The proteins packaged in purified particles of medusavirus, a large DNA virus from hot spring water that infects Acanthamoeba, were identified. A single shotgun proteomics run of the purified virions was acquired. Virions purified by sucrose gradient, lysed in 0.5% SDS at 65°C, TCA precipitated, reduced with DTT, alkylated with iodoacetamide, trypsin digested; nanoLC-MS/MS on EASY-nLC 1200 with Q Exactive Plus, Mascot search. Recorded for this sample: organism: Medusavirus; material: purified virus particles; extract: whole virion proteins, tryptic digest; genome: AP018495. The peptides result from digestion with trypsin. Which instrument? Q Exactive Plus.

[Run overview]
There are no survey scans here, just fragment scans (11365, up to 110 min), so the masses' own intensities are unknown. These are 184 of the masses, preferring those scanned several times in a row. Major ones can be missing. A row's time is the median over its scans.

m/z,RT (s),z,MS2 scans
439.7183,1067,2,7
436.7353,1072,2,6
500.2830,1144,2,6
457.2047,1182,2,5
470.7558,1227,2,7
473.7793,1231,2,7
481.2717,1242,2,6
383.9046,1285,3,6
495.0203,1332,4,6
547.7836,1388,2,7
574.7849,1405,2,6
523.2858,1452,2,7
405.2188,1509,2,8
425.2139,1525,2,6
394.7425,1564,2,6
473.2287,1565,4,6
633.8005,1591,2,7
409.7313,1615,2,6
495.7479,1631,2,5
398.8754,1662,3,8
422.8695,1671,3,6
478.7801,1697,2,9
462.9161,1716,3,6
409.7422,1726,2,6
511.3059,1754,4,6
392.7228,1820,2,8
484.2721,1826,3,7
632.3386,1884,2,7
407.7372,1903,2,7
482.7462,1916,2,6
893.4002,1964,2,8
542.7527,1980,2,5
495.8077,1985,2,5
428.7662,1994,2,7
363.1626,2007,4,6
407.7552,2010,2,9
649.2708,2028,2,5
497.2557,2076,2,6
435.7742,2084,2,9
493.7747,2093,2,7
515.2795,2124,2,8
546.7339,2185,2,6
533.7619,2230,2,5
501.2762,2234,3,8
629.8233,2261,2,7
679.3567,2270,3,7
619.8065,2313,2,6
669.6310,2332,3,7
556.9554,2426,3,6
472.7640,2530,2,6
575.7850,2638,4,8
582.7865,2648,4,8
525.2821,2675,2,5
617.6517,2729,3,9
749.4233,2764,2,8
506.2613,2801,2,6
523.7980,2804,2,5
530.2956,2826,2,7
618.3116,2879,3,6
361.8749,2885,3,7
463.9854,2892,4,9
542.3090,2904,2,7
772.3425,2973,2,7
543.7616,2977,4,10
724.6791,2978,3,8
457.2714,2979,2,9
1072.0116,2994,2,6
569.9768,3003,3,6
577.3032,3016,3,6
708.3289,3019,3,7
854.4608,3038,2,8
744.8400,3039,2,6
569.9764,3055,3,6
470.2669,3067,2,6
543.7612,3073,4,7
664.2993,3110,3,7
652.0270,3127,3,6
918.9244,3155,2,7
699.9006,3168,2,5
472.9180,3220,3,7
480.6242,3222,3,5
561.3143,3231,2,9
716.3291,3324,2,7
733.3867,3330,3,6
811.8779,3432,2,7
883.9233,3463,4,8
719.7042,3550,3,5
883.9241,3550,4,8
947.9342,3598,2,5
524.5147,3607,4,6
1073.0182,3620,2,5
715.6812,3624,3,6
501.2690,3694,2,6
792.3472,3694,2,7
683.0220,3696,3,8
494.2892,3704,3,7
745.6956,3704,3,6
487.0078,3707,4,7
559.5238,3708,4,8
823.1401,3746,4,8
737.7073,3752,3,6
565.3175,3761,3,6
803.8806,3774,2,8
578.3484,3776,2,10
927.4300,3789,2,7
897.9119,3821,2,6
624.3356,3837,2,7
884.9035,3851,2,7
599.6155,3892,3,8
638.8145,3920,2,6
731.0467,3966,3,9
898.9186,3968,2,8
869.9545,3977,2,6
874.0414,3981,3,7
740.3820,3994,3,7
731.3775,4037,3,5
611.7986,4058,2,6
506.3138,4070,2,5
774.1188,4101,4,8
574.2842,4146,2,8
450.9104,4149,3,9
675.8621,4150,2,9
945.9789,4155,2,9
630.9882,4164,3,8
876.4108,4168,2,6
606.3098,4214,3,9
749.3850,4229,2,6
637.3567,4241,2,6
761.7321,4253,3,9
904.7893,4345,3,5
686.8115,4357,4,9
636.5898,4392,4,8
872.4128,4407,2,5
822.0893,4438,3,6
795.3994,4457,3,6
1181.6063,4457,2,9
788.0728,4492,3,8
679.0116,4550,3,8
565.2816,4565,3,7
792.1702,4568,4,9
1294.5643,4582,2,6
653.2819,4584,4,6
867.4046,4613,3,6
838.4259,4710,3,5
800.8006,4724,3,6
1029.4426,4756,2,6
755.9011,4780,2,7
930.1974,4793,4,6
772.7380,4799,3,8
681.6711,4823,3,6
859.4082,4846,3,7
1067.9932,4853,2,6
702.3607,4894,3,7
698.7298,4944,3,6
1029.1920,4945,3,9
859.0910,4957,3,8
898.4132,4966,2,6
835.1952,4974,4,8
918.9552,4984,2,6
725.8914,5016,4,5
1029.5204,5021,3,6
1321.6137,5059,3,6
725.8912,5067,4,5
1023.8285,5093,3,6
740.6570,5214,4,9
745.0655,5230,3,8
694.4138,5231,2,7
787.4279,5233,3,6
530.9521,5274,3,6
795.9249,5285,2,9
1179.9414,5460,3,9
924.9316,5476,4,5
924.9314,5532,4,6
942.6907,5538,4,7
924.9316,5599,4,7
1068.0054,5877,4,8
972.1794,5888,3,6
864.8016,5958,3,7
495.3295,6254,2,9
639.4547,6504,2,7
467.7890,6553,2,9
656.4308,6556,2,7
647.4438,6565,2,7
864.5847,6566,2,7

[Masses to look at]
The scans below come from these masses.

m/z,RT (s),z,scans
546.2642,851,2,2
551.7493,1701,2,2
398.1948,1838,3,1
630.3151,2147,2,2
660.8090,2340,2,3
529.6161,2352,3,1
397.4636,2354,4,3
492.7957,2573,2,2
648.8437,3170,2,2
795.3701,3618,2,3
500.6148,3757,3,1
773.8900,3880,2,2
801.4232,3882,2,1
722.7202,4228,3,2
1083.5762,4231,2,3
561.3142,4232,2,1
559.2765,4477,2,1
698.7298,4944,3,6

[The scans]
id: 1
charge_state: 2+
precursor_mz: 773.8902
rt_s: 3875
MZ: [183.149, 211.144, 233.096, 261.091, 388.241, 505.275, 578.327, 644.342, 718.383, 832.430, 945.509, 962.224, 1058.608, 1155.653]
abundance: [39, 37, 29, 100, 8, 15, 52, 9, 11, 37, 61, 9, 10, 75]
Fragment matches: y5 (505.275), y7 +NV (718.383), y8 +N (832.430), y9 +L (945.509), y10 +I (1058.608), y11 +P (1155.653), y11^2+ (578.327), b2 +ME (261.091), a2 (233.096), int(PI-28) (183.149), int(PI) (211.144)
Proposed peptide: MEMPILNNVSGSVR
Posterior probability: 0.99

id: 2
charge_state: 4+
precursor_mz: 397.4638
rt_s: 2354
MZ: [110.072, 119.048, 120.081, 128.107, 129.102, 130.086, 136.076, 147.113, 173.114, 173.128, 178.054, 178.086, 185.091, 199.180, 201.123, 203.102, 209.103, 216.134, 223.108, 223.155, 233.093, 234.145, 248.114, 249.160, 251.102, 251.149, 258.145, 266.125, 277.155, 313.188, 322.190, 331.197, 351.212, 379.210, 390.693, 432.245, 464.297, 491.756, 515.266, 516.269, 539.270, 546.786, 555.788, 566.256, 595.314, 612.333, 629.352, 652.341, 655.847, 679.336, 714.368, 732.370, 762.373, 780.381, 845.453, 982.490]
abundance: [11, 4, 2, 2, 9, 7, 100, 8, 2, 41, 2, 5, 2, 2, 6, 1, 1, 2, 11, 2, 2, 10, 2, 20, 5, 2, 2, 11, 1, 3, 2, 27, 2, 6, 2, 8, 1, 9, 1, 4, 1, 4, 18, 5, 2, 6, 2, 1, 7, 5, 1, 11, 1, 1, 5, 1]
Fragment matches: y1 +K (147.113), y2 +S (234.145), y3 +P (331.197), y4 +T (432.245), y5 +Y (595.314), y6 +H (732.370), y7 +L (845.453), y8^2+ +H (491.756), y10^2+ +GA (555.788), y11^2+ +L (612.333), y12^2+ +S (655.847), b2 +LY (277.155), y1-18 (129.102), y1-17 (130.086), y2-18 (216.134), y3-18 (313.188), y10-18^2+ (546.786), a2 (249.160), int(SL-28) (173.128), int(PS) (185.091), int(SL) (201.123), int(AH) (209.103), int(YS-28) (223.108), int(HL-28) (223.155), int(YS-18) (233.093), int(YS) (251.102), int(HL) (251.149), int(SLG) (258.145), int(GAH) (266.125), int(AHL) (322.190), int(LGAH) (379.210), int(LHYT) (515.266), imm. H (110.072), imm. Y (136.076)
Proposed peptide: LYSLGAHLHYTPSK
Posterior probability: 0.99

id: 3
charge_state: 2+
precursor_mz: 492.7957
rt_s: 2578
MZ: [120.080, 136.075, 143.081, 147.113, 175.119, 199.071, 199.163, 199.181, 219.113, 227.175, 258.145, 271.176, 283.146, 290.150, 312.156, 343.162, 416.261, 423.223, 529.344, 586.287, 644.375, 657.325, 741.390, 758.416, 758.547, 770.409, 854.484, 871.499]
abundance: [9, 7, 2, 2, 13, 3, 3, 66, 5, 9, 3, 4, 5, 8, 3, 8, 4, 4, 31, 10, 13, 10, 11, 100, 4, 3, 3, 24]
Fragment matches: y1 +R (175.119), y3 +QL (416.261), y4 +L (529.344), y5 +D (644.375), y6 +N (758.416), y7 +I (871.499), b2 +II (227.175), y2-17 (271.176), y6-17 (741.390), a2 (199.181), int(IND) (343.162)
Proposed peptide: IINDLQLR
Posterior probability: 0.95

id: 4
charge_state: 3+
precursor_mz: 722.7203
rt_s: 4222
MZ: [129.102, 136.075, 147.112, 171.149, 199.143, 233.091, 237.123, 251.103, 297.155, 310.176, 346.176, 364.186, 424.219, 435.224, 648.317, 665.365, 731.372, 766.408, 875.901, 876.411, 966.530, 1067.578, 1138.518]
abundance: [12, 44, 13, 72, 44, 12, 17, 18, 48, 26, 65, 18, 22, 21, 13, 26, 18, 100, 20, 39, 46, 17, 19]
Fragment matches: y1 +K (147.112), y2 +Y (310.176), y3 +N (424.219), y6 +GAL (665.365), y7 +T (766.408), y9 +TV (966.530), y10 +T (1067.578), b2 +YS (251.103), b3 +L (364.186), b4 +A (435.224), b7 +PAQ (731.372), y1-18 (129.102), b2-18 (233.091), b3-18 (346.176), int(PAQ) (297.155), imm. Y (136.075)
Proposed peptide: YSLAPAQPGTLTTVTGALNYK
Posterior probability: 0.99

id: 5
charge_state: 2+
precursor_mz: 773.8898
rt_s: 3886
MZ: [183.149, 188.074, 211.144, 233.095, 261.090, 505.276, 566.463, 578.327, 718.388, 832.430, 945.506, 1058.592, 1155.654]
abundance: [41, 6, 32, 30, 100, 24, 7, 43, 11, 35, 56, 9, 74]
The same precursor as scan 1 and at about the same time. The peaks in common include that scan's b2, y5, y7, y8, y9, y10, y11 and y11^2+.
Fragment matches: y5 (505.276), y7 +NV (718.388), y8 +N (832.430), y9 +L (945.506), y10 +I (1058.592), y11 +P (1155.654), y11^2+ (578.327), b2 +ME (261.090), a2 (233.095), int(PI-28) (183.149), int(PI) (211.144)
Proposed peptide: MEMPILNNVSGSVR
Posterior probability: 0.99

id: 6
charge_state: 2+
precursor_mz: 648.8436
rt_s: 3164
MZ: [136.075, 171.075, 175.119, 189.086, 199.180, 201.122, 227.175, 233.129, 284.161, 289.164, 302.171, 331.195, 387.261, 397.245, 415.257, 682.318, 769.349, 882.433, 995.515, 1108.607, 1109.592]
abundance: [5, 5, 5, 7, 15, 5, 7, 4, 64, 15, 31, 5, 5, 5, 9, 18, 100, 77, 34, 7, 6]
Fragment matches: y1 +R (175.119), y2 +N (289.164), y5 +YTE (682.318), y6 +S (769.349), y7 +I (882.433), y8 +L (995.515), y9 +L (1108.607), b2 +TS (189.086), b3 +L (302.171), b4 +L (415.257), b2-18 (171.075), b3-18 (284.161), b4-18 (397.245), a4 (387.261), int(LL-28) (199.180), int(SL) (201.122), int(LL) (227.175), imm. Y (136.075)
Proposed peptide: TSLLISYTENR
Posterior probability: 0.99

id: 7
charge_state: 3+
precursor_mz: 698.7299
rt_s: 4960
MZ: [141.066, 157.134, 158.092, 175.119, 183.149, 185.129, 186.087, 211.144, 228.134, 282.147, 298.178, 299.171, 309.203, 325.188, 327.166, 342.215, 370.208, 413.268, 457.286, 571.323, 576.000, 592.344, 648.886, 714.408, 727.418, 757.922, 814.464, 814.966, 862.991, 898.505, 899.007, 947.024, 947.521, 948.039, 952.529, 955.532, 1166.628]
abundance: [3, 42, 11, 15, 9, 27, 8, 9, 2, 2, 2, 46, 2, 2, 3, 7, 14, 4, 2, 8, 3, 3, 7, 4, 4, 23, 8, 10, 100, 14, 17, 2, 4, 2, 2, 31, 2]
Fragment matches: y15^2+ (862.991), y16^2+ +A (898.505), y17^2+ +N (955.532), b2 +AI (185.129), b3 +N (299.171), b4 +A (370.208), y17-17^2+ (947.024), b3-17 (282.147), a2 (157.134), a4 (342.215), int(NA-28) (158.092), int(NA) (186.087), int(IN) (228.134), y16^2+ isotope (899.007), y17-17^2+ isotope (947.521)
Proposed peptide: AINAHQFLKNGGHFVISIK
Posterior probability: 0.45
Also possible: anything else (prob. 0.55)

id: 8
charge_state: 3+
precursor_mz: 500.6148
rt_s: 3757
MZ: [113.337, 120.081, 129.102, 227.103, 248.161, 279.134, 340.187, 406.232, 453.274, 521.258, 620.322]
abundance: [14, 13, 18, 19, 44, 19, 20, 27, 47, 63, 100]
Fragment matches: y2 +TK (248.161), y4 +SA (406.232), y5 +D (521.258), y6 +V (620.322), b3 +IPE (340.187), b4 +L (453.274), y1-18 (129.102), int(PE) (227.103)
Proposed peptide: IPELLASGVVDSATK
Posterior probability: 0.90

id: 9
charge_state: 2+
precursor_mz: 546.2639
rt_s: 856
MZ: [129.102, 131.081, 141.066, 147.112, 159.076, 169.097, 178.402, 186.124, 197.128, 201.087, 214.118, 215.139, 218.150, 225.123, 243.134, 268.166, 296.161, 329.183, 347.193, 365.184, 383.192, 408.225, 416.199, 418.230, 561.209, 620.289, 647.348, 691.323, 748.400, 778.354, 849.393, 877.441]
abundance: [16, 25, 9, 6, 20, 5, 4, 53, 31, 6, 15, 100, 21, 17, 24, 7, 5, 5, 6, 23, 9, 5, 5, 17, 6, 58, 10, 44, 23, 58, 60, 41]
Fragment matches: y1 +K (147.112), y2 +A (218.150), y3 +E (347.193), y4 +A (418.230), y6 +SD (620.289), y7 +A (691.323), y8 +S (778.354), y9 +A (849.393), b2 +EL (243.134), y1-18 (129.102), y3-18 (329.183), y9-18^2+ (416.199), b2-18 (225.123), b3-18 (296.161), b4-18 (383.192), a2 (215.139), int(AS-28) (131.081), int(AS-18) (141.066), int(AS) (159.076), int(AE) (201.087)
Proposed peptide: ELASASDAEAK
Posterior probability: 0.99

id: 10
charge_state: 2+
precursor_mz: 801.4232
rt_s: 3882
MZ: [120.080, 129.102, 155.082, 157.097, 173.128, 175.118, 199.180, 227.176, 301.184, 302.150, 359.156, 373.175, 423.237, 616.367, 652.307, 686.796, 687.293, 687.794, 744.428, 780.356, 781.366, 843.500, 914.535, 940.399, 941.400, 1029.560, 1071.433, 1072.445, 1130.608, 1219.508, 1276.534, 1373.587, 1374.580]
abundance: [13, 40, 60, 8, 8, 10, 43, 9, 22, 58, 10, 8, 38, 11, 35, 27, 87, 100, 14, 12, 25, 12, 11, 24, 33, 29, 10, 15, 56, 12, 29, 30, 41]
Fragment matches: y3 +GPK (301.184), y6 +TTL (616.367), y7 +Q (744.428), y8 +V (843.500), y9 +A (914.535), y10 +D (1029.560), y11 +T (1130.608), b2 +GV (157.097), b4 +DS (359.156), a2 (129.102)
Proposed peptide: GVDSLTDAVQTTLGPK
Posterior probability: 0.99
Probably co-isolated: IIPGFMC[+57.0215]QGGDFTR (2+, m/z 799.88): y1 (175.118), b2 (227.176), y3 (423.237), y6 (652.307), y8 (940.399), y9 (1071.433)

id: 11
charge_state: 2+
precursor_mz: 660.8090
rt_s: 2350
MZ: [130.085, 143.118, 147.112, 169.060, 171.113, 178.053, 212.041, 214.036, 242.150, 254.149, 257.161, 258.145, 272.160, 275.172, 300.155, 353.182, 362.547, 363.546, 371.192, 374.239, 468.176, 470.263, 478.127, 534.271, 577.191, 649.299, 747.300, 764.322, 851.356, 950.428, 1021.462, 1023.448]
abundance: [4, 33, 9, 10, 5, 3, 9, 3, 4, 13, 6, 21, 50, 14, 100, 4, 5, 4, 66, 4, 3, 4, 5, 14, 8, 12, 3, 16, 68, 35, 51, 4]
Fragment matches: y1 +K (147.112), y2 +Q (275.172), y3 +V (374.239), y4 +C[+57.0215] (534.271), y5 +D (649.299), y6 +D (764.322), y7 +S (851.356), y8 +V (950.428), y9 +A (1021.462), b3 +[+42.0106]-SGI (300.155), b4 +A (371.192), b5 +V (470.263), y1-17 (130.085), y2-18 (257.161), y2-17 (258.145), y6-17 (747.300), b2-18 (169.060), b4-18 (353.182), a3 (272.160), int(GI-28) (143.118), int(GI) (171.113), int(GIA) (242.150), int(SDDC[+57.0215]) (478.127)
Proposed peptide: [+42.0106]-SGIAVSDDC[+57.0215]VQK
Posterior probability: 0.99

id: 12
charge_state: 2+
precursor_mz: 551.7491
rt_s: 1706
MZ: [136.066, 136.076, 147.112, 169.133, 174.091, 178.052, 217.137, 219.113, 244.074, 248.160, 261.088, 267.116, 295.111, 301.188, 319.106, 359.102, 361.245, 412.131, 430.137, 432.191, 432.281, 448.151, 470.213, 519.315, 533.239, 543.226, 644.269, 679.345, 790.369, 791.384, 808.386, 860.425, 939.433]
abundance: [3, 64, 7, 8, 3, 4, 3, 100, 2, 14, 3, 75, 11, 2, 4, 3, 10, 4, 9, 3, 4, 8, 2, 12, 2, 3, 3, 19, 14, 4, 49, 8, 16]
Fragment matches: y1 +K (147.112), y2 +T (248.160), y3 +L (361.245), y4 +A (432.281), y5 +S (519.315), y6 +C[+57.0215] (679.345), y7 +E (808.386), y8 +M (939.433), y8^2+ (470.213), b2 +YM (295.111), y7-18 (790.369), a2 (267.116), int(ME) (261.088), int(C[+57.0215]SA) (319.106), int(C[+57.0215]SAL) (432.191), int(EC[+57.0215]SA) (448.151), imm. Y (136.076)
Proposed peptide: YMEC[+57.0215]SALTK
Posterior probability: 0.99

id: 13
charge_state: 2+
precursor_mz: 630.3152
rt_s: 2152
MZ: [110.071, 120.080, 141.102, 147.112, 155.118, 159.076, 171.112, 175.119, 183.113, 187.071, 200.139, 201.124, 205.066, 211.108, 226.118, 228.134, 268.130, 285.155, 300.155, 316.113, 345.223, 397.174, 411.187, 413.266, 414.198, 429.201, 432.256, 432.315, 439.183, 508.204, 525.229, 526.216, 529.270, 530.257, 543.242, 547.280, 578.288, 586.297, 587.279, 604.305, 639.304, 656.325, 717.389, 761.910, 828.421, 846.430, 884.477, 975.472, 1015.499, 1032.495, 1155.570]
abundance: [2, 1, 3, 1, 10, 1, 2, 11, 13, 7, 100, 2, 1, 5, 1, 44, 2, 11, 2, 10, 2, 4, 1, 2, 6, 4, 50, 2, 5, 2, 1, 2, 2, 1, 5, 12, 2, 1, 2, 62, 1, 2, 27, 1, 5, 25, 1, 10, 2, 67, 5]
Fragment matches: y1 +R (175.119), y5 (604.305), y6 +I (717.389), y7 +E (846.430), y8 +E (975.472), y9 +G (1032.495), b2 +NL (228.134), b3 +G (285.155), b4 +E (414.198), b5 +E (543.242), b6 +I (656.325), y5-18 (586.297), y5-17 (587.279), y7-18 (828.421), b2-17 (211.108), b3-17 (268.130), b4-17 (397.174), b5-18 (525.229), b5-17 (526.216), b6-17 (639.304), a2 (200.139), int(GE-28) (159.076), int(LG) (171.112), int(LS-18) (183.113), int(GE) (187.071), int(LS) (201.124), int(LGE) (300.155), int(GEE) (316.113), int(LGEE) (429.201)
Proposed peptide: NLGEEINDLSR
Posterior probability: 0.75
Also possible: anything else (prob. 0.25)

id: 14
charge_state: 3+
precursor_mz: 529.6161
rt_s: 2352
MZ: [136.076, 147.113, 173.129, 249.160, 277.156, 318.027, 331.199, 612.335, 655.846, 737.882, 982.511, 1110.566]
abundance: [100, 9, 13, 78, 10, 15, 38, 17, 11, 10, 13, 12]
The same neutral mass as scan 2, at another charge and at about the same time. Recurring here: that scan's b2, y1, y3, y11^2+ and y12^2+.
Fragment matches: y1 +K (147.113), y3 +PS (331.199), y8 (982.511), y10 +GA (1110.566), y11^2+ +L (612.335), y12^2+ +S (655.846), b2 +LY (277.156), a2 (249.160), imm. Y (136.076)
Proposed peptide: LYSLGAHLHYTPSK
Posterior probability: 0.90

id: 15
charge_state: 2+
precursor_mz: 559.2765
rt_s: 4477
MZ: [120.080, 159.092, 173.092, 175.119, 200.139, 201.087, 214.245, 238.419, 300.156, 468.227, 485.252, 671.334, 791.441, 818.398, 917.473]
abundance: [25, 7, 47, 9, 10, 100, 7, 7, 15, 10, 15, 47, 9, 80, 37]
Fragment matches: y1 +R (175.119), y3 +YF (485.252), y4 +W (671.334), y5 +F (818.398), y6 +V (917.473), b2 +AE (201.087), b3 +V (300.156), y3-17 (468.227), a2 (173.092), imm. F (120.080), imm. W (159.092)
Proposed peptide: AEVFWYFR
Posterior probability: 0.99

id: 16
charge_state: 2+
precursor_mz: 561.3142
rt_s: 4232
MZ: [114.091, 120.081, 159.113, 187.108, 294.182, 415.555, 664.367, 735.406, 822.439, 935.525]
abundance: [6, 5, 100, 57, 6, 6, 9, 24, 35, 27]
Fragment matches: y2 +FK (294.182), y6 (664.367), y7 +A (735.406), y8 +S (822.439), y9 +L (935.525), b2 +SV (187.108), a2 (159.113), imm. F (120.081)
Proposed peptide: SVLSAAVEAFK
Posterior probability: 0.99

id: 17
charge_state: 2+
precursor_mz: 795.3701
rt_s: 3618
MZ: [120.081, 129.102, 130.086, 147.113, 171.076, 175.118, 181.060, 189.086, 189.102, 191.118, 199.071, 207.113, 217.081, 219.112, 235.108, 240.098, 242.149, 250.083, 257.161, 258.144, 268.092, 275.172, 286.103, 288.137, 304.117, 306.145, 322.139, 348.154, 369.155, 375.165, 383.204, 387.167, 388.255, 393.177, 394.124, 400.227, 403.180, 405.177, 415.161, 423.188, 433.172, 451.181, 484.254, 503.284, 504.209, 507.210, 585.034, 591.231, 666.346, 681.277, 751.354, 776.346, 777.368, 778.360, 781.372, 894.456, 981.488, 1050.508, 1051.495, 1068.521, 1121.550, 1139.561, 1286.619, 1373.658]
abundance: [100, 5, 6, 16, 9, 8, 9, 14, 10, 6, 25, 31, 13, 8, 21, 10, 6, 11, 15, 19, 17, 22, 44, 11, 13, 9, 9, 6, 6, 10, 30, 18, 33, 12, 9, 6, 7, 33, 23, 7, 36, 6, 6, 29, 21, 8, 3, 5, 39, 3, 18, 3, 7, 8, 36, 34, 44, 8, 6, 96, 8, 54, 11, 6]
Fragment matches: y1 +K (147.113), y2 +Q (275.172), y3 +L (388.255), y4 +D (503.284), y5 +Y (666.346), y6 +D (781.372), y7 +L (894.456), y8 +S (981.488), y9 +S (1068.521), y10 +A (1139.561), y11 +F (1286.619), y12 +S (1373.658), b2 +ES (217.081), b3 +S (304.117), b4 +F (451.181), y1-18 (129.102), y1-17 (130.086), y2-18 (257.161), y2-17 (258.144), y9-18 (1050.508), y9-17 (1051.495), y10-18 (1121.550), b2-18 (199.071), b3-18 (286.103), b4-18 (433.172), b5-18 (504.209), a2 (189.086), a4 (423.188), int(FA-28) (191.118), int(SF-28) (207.113), int(FA) (219.112), int(SF) (235.108), int(LQ) (242.149), int(SFA-18) (288.137), int(SFA) (306.145), int(SSF) (322.139), int(SSFA) (393.177), int(DYD) (394.124), int(SSLD) (403.180), int(LDYD) (507.210), imm. F (120.081)
Proposed peptide: ESSFASSLDYDLQK
Posterior probability: 0.99

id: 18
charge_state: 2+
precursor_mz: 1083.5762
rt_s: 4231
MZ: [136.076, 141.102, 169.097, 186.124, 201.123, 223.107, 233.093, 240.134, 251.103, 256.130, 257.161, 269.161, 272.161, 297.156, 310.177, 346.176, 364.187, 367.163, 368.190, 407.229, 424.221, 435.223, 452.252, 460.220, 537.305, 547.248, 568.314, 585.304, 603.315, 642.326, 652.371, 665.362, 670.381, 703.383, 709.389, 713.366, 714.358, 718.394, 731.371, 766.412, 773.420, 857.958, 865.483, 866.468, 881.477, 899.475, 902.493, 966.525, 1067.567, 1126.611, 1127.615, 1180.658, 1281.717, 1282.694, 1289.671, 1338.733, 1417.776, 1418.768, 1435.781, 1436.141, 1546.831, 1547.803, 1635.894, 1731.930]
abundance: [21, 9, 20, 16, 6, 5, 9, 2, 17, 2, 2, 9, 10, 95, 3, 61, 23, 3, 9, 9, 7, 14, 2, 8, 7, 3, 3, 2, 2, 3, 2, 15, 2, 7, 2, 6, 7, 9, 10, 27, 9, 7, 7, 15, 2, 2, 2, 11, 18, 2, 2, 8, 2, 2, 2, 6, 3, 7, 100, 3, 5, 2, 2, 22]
Same neutral mass as scan 4, in a different charge state and at about the same time. The peaks in common include scan 4's b4, b7, y2, y3, y6, y7, y9 and y10.
Fragment matches: y2 +YK (310.177), y3 +N (424.221), y4 +L (537.305), y6 +GA (665.362), y7 +T (766.412), y8 +V (865.483), y9 +T (966.525), y10 +T (1067.567), y11 +L (1180.658), y12 +T (1281.717), y13 +G (1338.733), y14 +P (1435.781), y14^2+ (718.394), y17 +PAQ (1731.930), y17^2+ (866.468), b2 +YS (251.103), b3 +L (364.187), b4 +A (435.223), b6 +PA (603.315), b7 +Q (731.371), y14-18 (1417.776), y14-17 (1418.768), y14-18^2+ (709.389), y15-18^2+ (773.420), y17-17^2+ (857.958), b2-18 (233.093), b3-18 (346.176), b6-18 (585.304), b7-18 (713.366), a2 (223.107), a4 (407.229), a7 (703.383), int(AP-28) (141.102), int(AP) (169.097), int(SL) (201.123), int(APA) (240.134), int(PGT) (256.130), int(SLA) (272.161), int(PAQ) (297.156), imm. Y (136.076)
Proposed peptide: YSLAPAQPGTLTTVTGALNYK
Posterior probability: 0.99

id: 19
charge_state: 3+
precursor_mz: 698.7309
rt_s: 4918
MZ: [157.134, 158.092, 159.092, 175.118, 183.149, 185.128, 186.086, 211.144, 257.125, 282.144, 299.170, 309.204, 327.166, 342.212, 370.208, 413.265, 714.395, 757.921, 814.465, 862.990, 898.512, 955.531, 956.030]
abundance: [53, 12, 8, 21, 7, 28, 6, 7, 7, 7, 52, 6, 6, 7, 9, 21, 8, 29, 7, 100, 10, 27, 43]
Fragment matches: y15^2+ (862.990), y16^2+ +A (898.512), y17^2+ +N (955.531), b2 +AI (185.128), b3 +N (299.170), b4 +A (370.208), b3-17 (282.144), a2 (157.134), a4 (342.212), int(NA-28) (158.092), int(NA) (186.086), y17^2+ isotope (956.030)
Proposed peptide: AINAHQFLKNGGHFVISIK
Posterior probability: 0.45
Also possible: anything else (prob. 0.55)

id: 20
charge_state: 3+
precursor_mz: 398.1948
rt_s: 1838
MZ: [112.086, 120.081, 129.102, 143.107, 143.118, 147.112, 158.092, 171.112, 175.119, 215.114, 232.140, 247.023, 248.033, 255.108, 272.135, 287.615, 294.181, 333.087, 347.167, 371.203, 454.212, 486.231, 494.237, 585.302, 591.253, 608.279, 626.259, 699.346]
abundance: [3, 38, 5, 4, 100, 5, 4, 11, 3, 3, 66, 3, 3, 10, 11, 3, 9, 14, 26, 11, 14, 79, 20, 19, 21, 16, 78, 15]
Fragment matches: y1 +R (175.119), y2 +G (232.140), y3 +D (347.167), y4 +F (494.237), y5 +N (608.279), b2 +DR (272.135), b3 +V (371.203), b4 +D (486.231), b5 +V (585.302), b6 +N (699.346), y1-17 (158.092), y2-17 (215.114), y5-17 (591.253), b2-17 (255.108), imm. R-17 (112.086), imm. F (120.081)
Proposed peptide: DRVDVNFDGR
Posterior probability: 0.99

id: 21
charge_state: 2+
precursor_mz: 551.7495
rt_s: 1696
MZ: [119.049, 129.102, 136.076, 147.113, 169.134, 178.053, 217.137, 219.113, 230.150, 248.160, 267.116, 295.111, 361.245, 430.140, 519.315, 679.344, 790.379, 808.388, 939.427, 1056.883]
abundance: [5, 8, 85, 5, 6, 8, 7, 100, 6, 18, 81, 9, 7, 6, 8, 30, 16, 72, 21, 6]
The same precursor as scan 12 and at about the same time. Recurring here: that scan's b2, y1, y2, y3, y5, y6, y7 and y8.
Fragment matches: y1 +K (147.113), y2 +T (248.160), y3 +L (361.245), y5 +SA (519.315), y6 +C[+57.0215] (679.344), y7 +E (808.388), y8 +M (939.427), b2 +YM (295.111), y1-18 (129.102), y2-18 (230.150), y7-18 (790.379), a2 (267.116), imm. Y (136.076)
Proposed peptide: YMEC[+57.0215]SALTK
Posterior probability: 0.99

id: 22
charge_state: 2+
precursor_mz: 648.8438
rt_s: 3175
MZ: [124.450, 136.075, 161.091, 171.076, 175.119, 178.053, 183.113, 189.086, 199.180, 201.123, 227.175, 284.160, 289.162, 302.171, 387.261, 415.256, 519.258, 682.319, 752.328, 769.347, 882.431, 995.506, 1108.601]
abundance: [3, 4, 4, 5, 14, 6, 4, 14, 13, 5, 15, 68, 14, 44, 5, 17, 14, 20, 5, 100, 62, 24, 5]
The same precursor as scan 6 and at about the same time. Shared peaks include that scan's b4, y1, y2, y5, y6, y7, y8 and y9.
Fragment matches: y1 +R (175.119), y2 +N (289.162), y4 +TE (519.258), y5 +Y (682.319), y6 +S (769.347), y7 +I (882.431), y8 +L (995.506), y9 +L (1108.601), b2 +TS (189.086), b3 +L (302.171), b4 +L (415.256), y6-17 (752.328), b2-18 (171.076), b3-18 (284.160), a2 (161.091), a4 (387.261), int(SL-18) (183.113), int(LL-28) (199.180), int(SL) (201.123), int(LL) (227.175), imm. Y (136.075)
Proposed peptide: TSLLISYTENR
Posterior probability: 0.99

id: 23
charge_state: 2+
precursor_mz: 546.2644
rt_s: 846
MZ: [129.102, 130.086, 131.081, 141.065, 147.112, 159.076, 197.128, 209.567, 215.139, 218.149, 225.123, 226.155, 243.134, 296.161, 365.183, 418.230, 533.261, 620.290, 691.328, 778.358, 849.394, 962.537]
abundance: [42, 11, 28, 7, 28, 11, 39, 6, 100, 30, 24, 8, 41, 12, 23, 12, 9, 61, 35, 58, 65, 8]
The same precursor as scan 9 and at about the same time. The peaks in common include that scan's b2, y1, y2, y4, y6, y7, y8 and y9.
Fragment matches: y1 +K (147.112), y2 +A (218.149), y4 +AE (418.230), y5 +D (533.261), y6 +S (620.290), y7 +A (691.328), y8 +S (778.358), y9 +A (849.394), b2 +EL (243.134), y1-18 (129.102), y1-17 (130.086), b2-18 (225.123), b3-18 (296.161), a2 (215.139), int(AS-28) (131.081), int(AS-18) (141.065), int(AS) (159.076)
Proposed peptide: ELASASDAEAK
Posterior probability: 0.99

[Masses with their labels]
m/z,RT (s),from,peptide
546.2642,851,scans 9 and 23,ELASASDAEAK
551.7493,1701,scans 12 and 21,YMEC[+57.0215]SALTK
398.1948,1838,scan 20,DRVDVNFDGR
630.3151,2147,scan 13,NLGEEINDLSR (uncertain)
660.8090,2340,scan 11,[+42.0106]-SGIAVSDDC[+57.0215]VQK
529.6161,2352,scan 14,LYSLGAHLHYTPSK
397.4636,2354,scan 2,LYSLGAHLHYTPSK
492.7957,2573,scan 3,IINDLQLR
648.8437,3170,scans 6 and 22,TSLLISYTENR
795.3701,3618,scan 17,ESSFASSLDYDLQK
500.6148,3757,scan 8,IPELLASGVVDSATK
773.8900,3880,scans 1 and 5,MEMPILNNVSGSVR
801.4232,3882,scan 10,GVDSLTDAVQTTLGPK
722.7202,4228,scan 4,YSLAPAQPGTLTTVTGALNYK
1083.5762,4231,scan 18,YSLAPAQPGTLTTVTGALNYK
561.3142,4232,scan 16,SVLSAAVEAFK
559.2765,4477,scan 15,AEVFWYFR
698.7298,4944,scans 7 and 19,AINAHQFLKNGGHFVISIK (only a guess)